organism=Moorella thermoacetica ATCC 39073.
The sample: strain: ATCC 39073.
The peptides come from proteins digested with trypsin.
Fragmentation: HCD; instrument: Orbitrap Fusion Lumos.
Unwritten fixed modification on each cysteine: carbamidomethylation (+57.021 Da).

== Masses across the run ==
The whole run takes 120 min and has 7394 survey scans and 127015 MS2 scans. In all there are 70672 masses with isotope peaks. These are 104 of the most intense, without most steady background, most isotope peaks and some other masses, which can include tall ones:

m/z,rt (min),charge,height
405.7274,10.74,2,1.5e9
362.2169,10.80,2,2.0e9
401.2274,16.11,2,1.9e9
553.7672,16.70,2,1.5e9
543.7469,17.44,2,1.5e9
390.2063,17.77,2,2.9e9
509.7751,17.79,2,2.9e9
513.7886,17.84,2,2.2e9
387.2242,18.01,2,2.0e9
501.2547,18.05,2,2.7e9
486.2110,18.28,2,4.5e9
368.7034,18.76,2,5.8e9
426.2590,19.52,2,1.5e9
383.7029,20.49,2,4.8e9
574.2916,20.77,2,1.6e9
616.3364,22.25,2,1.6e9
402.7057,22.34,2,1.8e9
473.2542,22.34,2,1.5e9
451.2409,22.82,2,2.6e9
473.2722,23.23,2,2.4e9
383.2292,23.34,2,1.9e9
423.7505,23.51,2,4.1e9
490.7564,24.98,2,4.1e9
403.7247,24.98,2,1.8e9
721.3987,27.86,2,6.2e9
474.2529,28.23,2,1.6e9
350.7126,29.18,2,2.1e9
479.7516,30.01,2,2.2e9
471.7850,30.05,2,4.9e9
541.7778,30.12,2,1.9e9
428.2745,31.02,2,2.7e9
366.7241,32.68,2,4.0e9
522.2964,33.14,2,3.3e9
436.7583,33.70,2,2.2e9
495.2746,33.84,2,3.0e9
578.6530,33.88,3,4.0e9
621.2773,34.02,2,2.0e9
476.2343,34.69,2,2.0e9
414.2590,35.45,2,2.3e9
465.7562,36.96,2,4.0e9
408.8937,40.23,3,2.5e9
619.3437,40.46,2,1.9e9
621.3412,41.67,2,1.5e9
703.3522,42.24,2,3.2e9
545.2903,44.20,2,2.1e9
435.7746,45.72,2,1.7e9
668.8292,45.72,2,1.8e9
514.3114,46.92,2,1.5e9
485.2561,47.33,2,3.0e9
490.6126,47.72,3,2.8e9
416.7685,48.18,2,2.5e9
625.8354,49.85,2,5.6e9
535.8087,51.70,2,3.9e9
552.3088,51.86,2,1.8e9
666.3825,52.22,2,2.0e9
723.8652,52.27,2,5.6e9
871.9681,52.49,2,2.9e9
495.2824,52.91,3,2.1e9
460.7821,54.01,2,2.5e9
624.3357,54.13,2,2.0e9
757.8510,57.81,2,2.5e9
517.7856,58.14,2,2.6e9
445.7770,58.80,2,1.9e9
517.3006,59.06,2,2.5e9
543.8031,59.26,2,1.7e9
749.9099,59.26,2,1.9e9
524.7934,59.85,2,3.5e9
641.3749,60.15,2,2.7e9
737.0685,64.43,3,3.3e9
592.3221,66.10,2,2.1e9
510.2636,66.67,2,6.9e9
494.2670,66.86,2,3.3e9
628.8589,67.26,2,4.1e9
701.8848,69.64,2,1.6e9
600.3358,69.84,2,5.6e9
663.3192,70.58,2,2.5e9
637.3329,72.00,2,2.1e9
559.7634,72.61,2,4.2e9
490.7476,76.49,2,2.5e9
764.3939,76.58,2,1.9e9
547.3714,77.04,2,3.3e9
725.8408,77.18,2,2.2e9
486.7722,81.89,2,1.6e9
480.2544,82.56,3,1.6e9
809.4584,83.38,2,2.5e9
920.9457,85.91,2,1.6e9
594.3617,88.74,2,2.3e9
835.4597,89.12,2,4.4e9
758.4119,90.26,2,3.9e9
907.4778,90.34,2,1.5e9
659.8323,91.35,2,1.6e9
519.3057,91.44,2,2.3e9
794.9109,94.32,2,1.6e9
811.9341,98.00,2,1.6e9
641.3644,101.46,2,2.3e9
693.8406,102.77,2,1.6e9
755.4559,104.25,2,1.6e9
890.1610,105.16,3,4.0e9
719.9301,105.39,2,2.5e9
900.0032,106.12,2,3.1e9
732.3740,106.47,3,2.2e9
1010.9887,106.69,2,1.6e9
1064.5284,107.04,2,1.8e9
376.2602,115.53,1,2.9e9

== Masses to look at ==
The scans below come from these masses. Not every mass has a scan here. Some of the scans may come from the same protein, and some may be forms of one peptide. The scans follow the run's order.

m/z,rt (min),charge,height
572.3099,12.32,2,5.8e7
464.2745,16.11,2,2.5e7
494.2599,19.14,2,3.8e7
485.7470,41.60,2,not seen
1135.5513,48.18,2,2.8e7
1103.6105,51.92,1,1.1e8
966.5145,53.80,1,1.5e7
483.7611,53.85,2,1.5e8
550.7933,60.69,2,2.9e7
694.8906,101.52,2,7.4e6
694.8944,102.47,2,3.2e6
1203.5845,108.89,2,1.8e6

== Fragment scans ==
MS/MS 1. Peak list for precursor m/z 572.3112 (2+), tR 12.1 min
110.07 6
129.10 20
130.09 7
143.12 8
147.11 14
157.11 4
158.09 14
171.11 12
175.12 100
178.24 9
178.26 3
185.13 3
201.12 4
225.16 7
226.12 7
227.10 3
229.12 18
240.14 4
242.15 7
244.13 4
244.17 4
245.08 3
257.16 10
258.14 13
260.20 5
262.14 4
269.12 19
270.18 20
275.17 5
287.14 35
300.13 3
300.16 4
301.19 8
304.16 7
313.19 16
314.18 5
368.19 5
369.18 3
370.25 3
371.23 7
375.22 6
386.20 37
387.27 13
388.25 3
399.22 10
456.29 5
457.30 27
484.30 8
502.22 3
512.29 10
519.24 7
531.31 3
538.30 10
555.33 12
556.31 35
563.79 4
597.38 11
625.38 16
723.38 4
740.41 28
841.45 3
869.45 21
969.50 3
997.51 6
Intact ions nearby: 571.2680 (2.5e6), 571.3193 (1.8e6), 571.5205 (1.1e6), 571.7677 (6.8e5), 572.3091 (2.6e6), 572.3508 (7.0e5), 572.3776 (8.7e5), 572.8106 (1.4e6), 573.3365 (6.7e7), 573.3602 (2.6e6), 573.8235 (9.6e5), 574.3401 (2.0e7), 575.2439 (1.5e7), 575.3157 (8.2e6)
Assigned peaks:
y1 +K	147.11
y2 +Q	275.17
y4 +DE	519.24
b4	512.29
b5 +I	625.38
b6 +D	740.41
b7 +E	869.45
b8 +Q	997.51
y1-H2O	129.10
y1-NH3	130.09
y2-H2O	257.16
y2-NH3	258.14
y3-H2O	386.20
y4-NH3	502.22
y7-H2O	841.45
y8-H2O	969.50
b6-NH3	723.38
a4	484.30
a5	597.38
Candidate: RQNIIDEQK
Est. probability: 99%
Source protein: Uncharacterized protein (Moth_1612, Q2RI23)

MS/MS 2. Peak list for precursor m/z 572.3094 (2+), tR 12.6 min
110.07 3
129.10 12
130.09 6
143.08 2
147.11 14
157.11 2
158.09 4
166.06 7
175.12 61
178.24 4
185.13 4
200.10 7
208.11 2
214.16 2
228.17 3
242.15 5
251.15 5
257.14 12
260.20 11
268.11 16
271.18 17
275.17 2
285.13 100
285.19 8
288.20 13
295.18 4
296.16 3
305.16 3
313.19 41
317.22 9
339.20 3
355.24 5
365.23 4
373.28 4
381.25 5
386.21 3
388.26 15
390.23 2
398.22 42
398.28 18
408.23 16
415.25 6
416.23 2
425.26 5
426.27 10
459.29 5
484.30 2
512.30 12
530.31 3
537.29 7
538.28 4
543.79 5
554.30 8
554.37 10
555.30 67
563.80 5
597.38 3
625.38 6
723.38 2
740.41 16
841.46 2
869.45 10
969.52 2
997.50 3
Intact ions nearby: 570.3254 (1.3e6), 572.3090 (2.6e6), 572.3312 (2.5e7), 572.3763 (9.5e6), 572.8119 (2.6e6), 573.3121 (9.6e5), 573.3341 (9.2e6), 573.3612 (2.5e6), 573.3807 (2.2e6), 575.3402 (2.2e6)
Same precursor as scan 1 and at about the same time. Shared peaks include that scan's b4, b5, b6, b7, b8, y1 and y2.
Assigned peaks:
y1 +K	147.11
y2 +Q	275.17
b4	512.30
b5 +I	625.38
b6 +D	740.41
b7 +E	869.45
b8 +Q	997.50
y1-H2O	129.10
y1-NH3	130.09
y3-H2O	386.21
b6-NH3	723.38
a4	484.30
a5	597.38
a7	841.46
precursor-NH3 2+	563.80
Candidate: RQNIIDEQK
Est. probability: 99%
Source protein: Uncharacterized protein (Moth_1612, Q2RI23)

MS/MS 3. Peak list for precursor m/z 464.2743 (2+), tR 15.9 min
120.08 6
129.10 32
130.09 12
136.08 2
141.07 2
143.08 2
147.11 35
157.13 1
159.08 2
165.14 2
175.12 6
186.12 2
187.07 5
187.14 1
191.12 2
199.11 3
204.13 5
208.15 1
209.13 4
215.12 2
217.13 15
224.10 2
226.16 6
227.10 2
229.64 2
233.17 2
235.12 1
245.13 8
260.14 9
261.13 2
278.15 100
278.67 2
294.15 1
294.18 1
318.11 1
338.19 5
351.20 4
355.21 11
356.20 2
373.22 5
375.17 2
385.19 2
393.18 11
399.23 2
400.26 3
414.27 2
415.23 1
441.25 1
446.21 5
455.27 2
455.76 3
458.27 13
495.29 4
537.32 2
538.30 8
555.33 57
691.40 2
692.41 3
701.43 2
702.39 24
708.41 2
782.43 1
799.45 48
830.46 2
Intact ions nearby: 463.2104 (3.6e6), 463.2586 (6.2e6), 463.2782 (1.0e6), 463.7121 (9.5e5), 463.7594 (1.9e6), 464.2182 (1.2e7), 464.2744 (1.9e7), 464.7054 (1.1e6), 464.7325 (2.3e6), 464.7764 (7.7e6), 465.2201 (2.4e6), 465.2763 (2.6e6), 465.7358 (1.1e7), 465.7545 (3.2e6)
Assigned peaks:
y1 +R	175.12
y4 +PVS	458.27
y4 2+	229.64
y5 +P	555.33
y6 +F	702.39
y7 +P	799.45
b2 +KP	226.16
b3 +F	373.22
y4-NH3	441.25
y5-H2O	537.32
y5-NH3	538.30
y7-NH3	782.43
b2-H2O	208.15
b2-NH3	209.13
b3-H2O	355.21
b3-NH3	356.20
precursor-H2O 2+	455.27
precursor-NH3 2+	455.76
int(PF-CO)	217.13
int(PF)	245.13
int(PPV)	294.18
Imm-F	120.08
Candidate: KPFPPVSR
Est. probability: 90%
Source protein: Respiratory nitrate reductase alpha subunit apoprotein (Moth_1908, Q2RH81)

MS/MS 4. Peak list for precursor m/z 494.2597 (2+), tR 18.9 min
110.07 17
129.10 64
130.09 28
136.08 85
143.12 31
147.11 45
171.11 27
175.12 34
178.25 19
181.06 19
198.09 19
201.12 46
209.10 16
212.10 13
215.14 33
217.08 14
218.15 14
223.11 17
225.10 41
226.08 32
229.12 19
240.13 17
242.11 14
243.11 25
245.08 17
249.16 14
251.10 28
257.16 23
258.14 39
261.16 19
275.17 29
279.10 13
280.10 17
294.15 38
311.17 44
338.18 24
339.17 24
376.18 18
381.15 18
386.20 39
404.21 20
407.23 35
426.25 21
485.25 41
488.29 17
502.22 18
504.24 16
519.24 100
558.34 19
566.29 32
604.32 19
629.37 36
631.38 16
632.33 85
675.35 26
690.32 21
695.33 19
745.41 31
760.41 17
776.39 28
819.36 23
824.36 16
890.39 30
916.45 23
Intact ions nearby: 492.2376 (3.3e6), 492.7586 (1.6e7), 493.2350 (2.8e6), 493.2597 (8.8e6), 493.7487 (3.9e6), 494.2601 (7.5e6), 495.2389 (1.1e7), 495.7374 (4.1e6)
Against scan 1, the neutral mass is about 156.10 Da lighter. The peaks in common include that scan's y1, y2 and y4.
Assigned peaks:
y1 +K	147.11
y2 +Q	275.17
y3 +E	404.21
y4 +D	519.24
y5 +I	632.33
y6 +I	745.41
b2 +QN	243.11
y1-H2O	129.10
y1-NH3	130.09
y2-H2O	257.16
y2-NH3	258.14
y3-H2O	386.20
y4-NH3	502.22
b2-H2O	225.10
b2-NH3	226.08
b3-H2O	338.18
b3-NH3	339.17
b5-H2O	566.29
b6-H2O	695.33
precursor-H2O 2+	485.25
Candidate: QNIIDEQK
Est. probability: 99%
Source protein: Uncharacterized protein (Moth_1612, Q2RI23)

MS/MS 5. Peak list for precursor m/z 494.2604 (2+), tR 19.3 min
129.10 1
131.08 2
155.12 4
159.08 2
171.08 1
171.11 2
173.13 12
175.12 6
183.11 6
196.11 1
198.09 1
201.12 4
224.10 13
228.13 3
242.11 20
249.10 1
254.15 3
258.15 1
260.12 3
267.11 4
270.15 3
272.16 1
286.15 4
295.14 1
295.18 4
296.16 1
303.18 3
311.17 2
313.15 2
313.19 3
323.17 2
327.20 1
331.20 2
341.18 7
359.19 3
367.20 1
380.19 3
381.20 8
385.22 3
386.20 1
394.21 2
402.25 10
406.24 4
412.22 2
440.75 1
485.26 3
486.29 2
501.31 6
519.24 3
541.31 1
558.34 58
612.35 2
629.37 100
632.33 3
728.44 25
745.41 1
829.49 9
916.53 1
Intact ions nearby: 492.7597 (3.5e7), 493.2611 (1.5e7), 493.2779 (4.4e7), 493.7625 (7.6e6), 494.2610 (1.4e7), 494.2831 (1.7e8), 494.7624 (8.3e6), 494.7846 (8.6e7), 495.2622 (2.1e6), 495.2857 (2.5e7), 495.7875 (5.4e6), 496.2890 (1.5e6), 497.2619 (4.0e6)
Same precursor as scan 4 and at about the same time. Recurring here: scan 4's y4, y5 and y6.
Assigned peaks:
y4	519.24
y4 2+	260.12
y5 +I	632.33
y6 +I	745.41
y1-H2O	129.10
y2-NH3	258.15
y3-H2O	386.20
precursor-H2O 2+	485.26
Candidate: QNIIDEQK
Est. probability: 90%
Source protein: Uncharacterized protein (Moth_1612, Q2RI23)
Looks chimeric with: ASTVAGVVQR, charge 2, m/z 494.28; its peaks: b2 159.08, y1 175.12, y2 303.18, b4 359.19, y3 402.25, y4 501.31, y5 558.34, y6 629.37, y7 728.44, y8 829.49, y9 916.53

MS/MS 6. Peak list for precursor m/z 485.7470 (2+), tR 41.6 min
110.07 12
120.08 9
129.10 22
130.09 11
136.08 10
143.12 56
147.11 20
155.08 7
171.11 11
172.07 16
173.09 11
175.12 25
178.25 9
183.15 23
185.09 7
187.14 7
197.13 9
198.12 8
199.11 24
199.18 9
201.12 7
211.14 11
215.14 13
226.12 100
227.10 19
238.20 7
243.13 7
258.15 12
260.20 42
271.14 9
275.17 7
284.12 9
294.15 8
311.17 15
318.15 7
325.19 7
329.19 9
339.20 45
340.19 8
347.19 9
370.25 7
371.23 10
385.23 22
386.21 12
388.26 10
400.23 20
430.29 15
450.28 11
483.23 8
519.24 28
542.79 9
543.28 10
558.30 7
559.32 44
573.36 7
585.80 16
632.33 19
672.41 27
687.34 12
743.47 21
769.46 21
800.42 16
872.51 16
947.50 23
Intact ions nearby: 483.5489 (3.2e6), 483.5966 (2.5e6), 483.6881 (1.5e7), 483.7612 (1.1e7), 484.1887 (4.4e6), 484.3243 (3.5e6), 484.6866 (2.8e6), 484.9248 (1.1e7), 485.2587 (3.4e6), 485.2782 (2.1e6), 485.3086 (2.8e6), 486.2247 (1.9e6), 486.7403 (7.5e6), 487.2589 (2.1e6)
Relative to scan 4, this peptide measures about 17.03 Da lighter. Shared peaks include that scan's y1, y2, y4 and y5.
Assigned peaks:
y1 +K	147.11
y2 +Q	275.17
y4 +DE	519.24
y5 +I	632.33
y1-H2O	129.10
y1-NH3	130.09
y2-NH3	258.15
a3	311.17
Candidate: [-17.0265]-QNIIDEQK
Est. probability: 90%
Source protein: Uncharacterized protein (Moth_1612, Q2RI23)
Looks chimeric with: GIPTHFIEQTGPR, charge 3, m/z 484.93; its peaks: b2 171.11, y1 175.12, y3 329.19, y6 687.34, y7 800.42, y8 947.50

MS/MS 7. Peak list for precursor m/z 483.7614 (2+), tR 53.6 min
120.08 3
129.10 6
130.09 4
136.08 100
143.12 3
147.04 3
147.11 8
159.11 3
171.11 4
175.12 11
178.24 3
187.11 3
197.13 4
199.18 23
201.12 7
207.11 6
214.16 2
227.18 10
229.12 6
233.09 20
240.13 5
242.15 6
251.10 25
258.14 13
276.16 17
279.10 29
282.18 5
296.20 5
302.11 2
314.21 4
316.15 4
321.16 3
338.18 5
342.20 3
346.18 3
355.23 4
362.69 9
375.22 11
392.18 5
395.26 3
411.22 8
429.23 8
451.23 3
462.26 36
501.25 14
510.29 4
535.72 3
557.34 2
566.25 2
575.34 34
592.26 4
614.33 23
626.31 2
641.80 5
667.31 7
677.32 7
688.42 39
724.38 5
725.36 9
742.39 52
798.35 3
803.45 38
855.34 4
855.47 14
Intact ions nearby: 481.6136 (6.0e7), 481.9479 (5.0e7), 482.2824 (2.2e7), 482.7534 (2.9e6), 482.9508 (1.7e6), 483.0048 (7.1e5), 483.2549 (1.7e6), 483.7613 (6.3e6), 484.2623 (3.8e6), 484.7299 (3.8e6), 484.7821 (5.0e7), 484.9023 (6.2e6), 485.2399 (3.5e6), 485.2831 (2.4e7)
Assigned peaks:
y1 +K	147.11
y2 +E	276.16
y3 +V	375.22
y4 +S	462.26
y5 +L	575.34
y6 +I	688.42
y7 +D	803.45
b2 +YD	279.10
b3 +I	392.18
y1-H2O	129.10
y1-NH3	130.09
y2-H2O	258.14
a2	251.10
int(SV-CO)	159.11
int(SV)	187.11
int(IL-CO)	199.18
int(LS)	201.12
int(IL)	227.18
int(DI)	229.12
int(ILS-H2O)	296.20
int(ILS)	314.21
int(SVE)	316.15
int(DIL)	342.20
int(DILS)	429.23
Imm-Y	136.08
Candidate: YDILSVEK
Est. probability: 99%
Source protein: Uncharacterized protein (Moth_1612, Q2RI23)
Looks chimeric with: LGMTDFER, charge 2, m/z 484.73; its peaks: b2 171.11, y1 175.12, y3 451.23, y4 566.25, y5 667.31, y6 798.35

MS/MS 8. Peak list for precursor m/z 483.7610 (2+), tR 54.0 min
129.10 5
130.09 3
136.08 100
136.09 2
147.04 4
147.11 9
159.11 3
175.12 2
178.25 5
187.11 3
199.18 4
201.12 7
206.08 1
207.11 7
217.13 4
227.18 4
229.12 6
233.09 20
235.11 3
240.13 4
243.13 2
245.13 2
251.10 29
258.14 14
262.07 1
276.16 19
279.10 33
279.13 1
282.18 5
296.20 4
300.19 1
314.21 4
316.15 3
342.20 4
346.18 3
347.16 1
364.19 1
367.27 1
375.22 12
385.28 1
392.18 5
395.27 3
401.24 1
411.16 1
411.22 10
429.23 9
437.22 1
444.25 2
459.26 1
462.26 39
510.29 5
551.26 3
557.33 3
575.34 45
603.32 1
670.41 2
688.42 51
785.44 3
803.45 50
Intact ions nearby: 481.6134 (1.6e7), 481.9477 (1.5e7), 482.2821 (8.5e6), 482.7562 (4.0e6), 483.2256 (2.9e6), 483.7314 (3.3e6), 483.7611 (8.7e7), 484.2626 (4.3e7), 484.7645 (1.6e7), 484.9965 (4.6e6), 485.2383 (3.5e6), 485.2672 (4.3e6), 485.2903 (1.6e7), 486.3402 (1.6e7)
The same precursor as scan 7 and at about the same time. Recurring here: that scan's b3, y1, y2, y3, y4, y5, y6 and y7.
Assigned peaks:
y1 +K	147.11
y2 +E	276.16
y3 +V	375.22
y4 +S	462.26
y5 +L	575.34
y6 +I	688.42
y7 +D	803.45
b2 +YD	279.10
b3 +I	392.18
y1-H2O	129.10
y1-NH3	130.09
y2-H2O	258.14
y4-H2O	444.25
y5-H2O	557.33
y6-H2O	670.41
y7-H2O	785.44
a2	251.10
a3	364.19
int(SV-CO)	159.11
int(SV)	187.11
int(IL-CO)	199.18
int(LS)	201.12
int(IL)	227.18
int(DI)	229.12
int(LSV-H2O)	282.18
int(ILS-H2O)	296.20
int(LSV)	300.19
int(ILS)	314.21
int(SVE)	316.15
int(DIL)	342.20
int(DILS)	429.23
Imm-Y	136.08
Candidate: YDILSVEK
Est. probability: 99%
Source protein: Uncharacterized protein (Moth_1612, Q2RI23)

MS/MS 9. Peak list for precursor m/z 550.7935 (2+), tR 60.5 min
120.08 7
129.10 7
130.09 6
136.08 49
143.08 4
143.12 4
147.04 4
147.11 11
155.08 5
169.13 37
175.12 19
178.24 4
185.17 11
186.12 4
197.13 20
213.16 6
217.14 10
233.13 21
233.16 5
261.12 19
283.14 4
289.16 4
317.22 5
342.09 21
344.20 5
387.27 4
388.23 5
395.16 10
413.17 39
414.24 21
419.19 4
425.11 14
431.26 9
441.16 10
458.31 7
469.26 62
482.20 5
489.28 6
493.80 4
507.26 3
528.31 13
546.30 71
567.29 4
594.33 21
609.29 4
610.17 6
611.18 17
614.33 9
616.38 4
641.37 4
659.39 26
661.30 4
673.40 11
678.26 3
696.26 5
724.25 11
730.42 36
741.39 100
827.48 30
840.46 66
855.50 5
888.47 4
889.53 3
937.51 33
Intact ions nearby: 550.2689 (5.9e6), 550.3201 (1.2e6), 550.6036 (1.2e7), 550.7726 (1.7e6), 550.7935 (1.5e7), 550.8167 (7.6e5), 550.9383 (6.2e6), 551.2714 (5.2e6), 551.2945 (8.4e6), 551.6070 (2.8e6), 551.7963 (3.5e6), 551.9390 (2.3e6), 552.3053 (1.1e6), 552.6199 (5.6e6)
Assigned peaks:
y1 +K	147.11
y3 +GI	317.22
y4 +N	431.26
y5 +Y	594.33
y6 +F	741.39
y7 +V	840.46
y8 +P	937.51
y8 2+	469.26
b2 +YP	261.12
b4 +VF	507.26
y1-H2O	129.10
y1-NH3	130.09
a2	233.13
int(PV-CO)	169.13
int(PV)	197.13
int(PVF)	344.20
int(FYNG)	482.20
Imm-F	120.08
Imm-Y	136.08
Candidate: YPVFYNGIK
Est. probability: 99%
Source protein: Uncharacterized protein (Moth_1612, Q2RI23)

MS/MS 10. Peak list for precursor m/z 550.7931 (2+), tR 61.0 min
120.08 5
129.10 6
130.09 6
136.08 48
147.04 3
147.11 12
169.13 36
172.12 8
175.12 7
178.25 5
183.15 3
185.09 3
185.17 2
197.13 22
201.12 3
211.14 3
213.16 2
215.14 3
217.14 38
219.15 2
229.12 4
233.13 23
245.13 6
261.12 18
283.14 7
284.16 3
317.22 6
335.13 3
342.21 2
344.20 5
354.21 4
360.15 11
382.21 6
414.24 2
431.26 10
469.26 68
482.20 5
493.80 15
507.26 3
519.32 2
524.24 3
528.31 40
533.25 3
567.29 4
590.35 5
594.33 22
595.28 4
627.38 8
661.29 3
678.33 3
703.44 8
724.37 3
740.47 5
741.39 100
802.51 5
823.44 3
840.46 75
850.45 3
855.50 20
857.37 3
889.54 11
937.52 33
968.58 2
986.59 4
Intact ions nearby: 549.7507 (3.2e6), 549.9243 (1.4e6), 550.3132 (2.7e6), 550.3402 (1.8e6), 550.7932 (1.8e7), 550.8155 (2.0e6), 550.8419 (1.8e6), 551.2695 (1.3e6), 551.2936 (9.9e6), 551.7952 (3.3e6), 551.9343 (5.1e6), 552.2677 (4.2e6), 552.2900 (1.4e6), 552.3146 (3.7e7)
The same precursor as scan 9. Recurring here: scan 9's y1, y3, y4, y5, y6, y7, y8 and y8 2+.
Assigned peaks:
y1 +K	147.11
y3 +GI	317.22
y4 +N	431.26
y5 +Y	594.33
y6 +F	741.39
y7 +V	840.46
y8 +P	937.52
y8 2+	469.26
b2 +YP	261.12
b4 +VF	507.26
y1-H2O	129.10
y1-NH3	130.09
y4-NH3	414.24
y6-NH3	724.37
y7-NH3	823.44
a2	233.13
int(PV-CO)	169.13
int(PV)	197.13
int(YNG)	335.13
int(PVF)	344.20
int(FYNG)	482.20
int(PVFYNG)	678.33
Imm-F	120.08
Imm-Y	136.08
Candidate: YPVFYNGIK
Est. probability: 99%
Source protein: Uncharacterized protein (Moth_1612, Q2RI23)
Looks chimeric with: IPSVLASVSVK, charge 2, m/z 550.34; its peaks: b2 211.14, y5 519.32, y6 590.35, y7 703.44, y8 802.51, y9 889.54, y10 986.59

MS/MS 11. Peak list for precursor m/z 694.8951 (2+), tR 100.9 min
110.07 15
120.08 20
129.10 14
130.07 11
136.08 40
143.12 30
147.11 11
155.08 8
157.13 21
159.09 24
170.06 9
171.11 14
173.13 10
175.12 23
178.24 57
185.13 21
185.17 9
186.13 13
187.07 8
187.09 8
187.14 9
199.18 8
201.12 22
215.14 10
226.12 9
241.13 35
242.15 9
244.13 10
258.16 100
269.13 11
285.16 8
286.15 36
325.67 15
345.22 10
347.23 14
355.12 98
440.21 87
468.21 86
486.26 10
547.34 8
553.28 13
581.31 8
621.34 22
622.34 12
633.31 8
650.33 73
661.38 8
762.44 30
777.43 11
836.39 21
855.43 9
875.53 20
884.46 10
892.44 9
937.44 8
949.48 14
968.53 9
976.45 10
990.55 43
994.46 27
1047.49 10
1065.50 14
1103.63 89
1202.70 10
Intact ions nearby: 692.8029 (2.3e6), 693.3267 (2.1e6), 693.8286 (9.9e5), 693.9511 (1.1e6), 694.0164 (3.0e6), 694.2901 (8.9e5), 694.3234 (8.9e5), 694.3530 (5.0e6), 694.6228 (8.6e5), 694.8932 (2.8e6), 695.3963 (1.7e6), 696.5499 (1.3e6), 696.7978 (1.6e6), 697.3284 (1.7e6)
Assigned peaks:
y1 +K	147.11
y3 +SI	347.23
y5 +SI	547.34
y6 +N	661.38
y7 +T	762.44
y8 +I	875.53
y9 +D	990.55
y10 +I	1103.63
y11 +V	1202.70
b2 +WV	286.15
y1-H2O	129.10
a2	258.16
Imm-W	159.09
Candidate: WVIDITNSISIK
Est. probability: 99%
Source protein: Uncharacterized protein (Moth_1612, Q2RI23)
Looks chimeric with: LSVFDHGVLYGDGVFEGIR, charge 3, m/z 694.02; its peaks: y1 175.12, b2 201.12, y3 345.22, y7 777.43, b8 855.43, y9 949.48, b9 968.53

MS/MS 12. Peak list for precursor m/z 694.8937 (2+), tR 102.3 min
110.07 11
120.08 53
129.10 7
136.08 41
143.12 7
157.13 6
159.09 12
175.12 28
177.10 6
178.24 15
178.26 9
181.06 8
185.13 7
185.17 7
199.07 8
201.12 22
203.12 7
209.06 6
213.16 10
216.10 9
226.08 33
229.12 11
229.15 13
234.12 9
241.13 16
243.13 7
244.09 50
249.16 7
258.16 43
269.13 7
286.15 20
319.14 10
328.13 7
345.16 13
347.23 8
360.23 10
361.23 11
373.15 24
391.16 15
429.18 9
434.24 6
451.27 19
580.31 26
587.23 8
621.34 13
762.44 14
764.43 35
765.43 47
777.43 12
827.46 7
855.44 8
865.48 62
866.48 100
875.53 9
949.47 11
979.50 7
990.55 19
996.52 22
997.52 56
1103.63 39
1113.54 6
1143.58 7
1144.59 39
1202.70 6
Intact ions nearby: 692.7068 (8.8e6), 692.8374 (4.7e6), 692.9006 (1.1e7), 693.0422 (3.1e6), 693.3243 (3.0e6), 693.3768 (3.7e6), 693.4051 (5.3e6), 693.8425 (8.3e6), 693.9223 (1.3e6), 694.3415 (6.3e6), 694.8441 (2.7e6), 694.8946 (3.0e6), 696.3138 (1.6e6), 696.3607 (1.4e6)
The same precursor as scan 11. Recurring here: that scan's b2, y3, y7, y8, y9, y10 and y11.
Assigned peaks:
y3 +SIK	347.23
y7	762.44
y8 +I	875.53
y9 +D	990.55
y10 +I	1103.63
y11 +V	1202.70
b2 +WV	286.15
y1-H2O	129.10
a2	258.16
Imm-W	159.09
Candidate: WVIDITNSISIK
Est. probability: 90%
Source protein: Uncharacterized protein (Moth_1612, Q2RI23)
Looks chimeric with: ENFMTAIEYLR, charge 2, m/z 693.84; its peaks: y1 175.12, b2 244.09, b3 391.16, y3 451.27, y4 580.31, y6 764.43, y7 865.48, y8 996.52, y9 1143.58

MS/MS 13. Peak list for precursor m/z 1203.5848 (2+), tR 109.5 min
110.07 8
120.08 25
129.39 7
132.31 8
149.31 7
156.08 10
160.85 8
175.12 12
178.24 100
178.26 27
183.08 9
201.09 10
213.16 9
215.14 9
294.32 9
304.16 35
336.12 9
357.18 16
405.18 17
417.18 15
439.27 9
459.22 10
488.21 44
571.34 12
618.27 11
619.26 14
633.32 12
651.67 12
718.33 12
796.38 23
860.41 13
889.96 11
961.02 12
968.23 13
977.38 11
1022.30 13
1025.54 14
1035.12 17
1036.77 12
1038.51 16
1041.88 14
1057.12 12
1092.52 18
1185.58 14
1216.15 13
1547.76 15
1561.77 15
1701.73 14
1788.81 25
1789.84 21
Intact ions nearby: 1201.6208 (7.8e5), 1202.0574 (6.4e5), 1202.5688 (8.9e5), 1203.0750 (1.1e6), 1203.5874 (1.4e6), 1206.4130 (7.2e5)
Assigned peaks:
y1 +R	175.12
y2 +E	304.16
y5 +TID	633.32
y6 +Y	796.38
y15	1788.81
b10	1038.51
Imm-F	120.08
Candidate: VFDAAISGNYETVLEYTIDER via the M+1 peak
Est. probability: 90%
Source protein: Uncharacterized protein (Moth_1612, Q2RI23)

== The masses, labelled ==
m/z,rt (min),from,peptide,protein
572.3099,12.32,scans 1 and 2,RQNIIDEQK,Uncharacterized protein (Q2RI23)
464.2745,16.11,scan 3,KPFPPVSR,Respiratory nitrate reductase alpha subunit apoprotein (Q2RH81)
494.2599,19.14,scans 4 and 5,QNIIDEQK,Uncharacterized protein (Q2RI23)
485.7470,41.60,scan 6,[-17.0265]-QNIIDEQK,Uncharacterized protein (Q2RI23)
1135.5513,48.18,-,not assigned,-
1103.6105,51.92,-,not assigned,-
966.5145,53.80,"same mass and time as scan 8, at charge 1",YDILSVEK,Uncharacterized protein (Q2RI23)
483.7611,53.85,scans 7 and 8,YDILSVEK,Uncharacterized protein (Q2RI23)
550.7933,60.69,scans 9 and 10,YPVFYNGIK,Uncharacterized protein (Q2RI23)
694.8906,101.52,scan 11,WVIDITNSISIK,Uncharacterized protein (Q2RI23)
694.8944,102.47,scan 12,WVIDITNSISIK,Uncharacterized protein (Q2RI23)
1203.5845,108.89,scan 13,VFDAAISGNYETVLEYTIDER via the M+1 peak,Uncharacterized protein (Q2RI23)

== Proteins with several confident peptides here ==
- Scans 1, 2, 4, 5, 6, 7, 8, 9, 10, 11, 12 and 13: 6 peptides of Uncharacterized protein (Moth_1612, Q2RI23). These scans cover residues 48-68, 78-86, 96-103 and 126-146 of its 150 residues.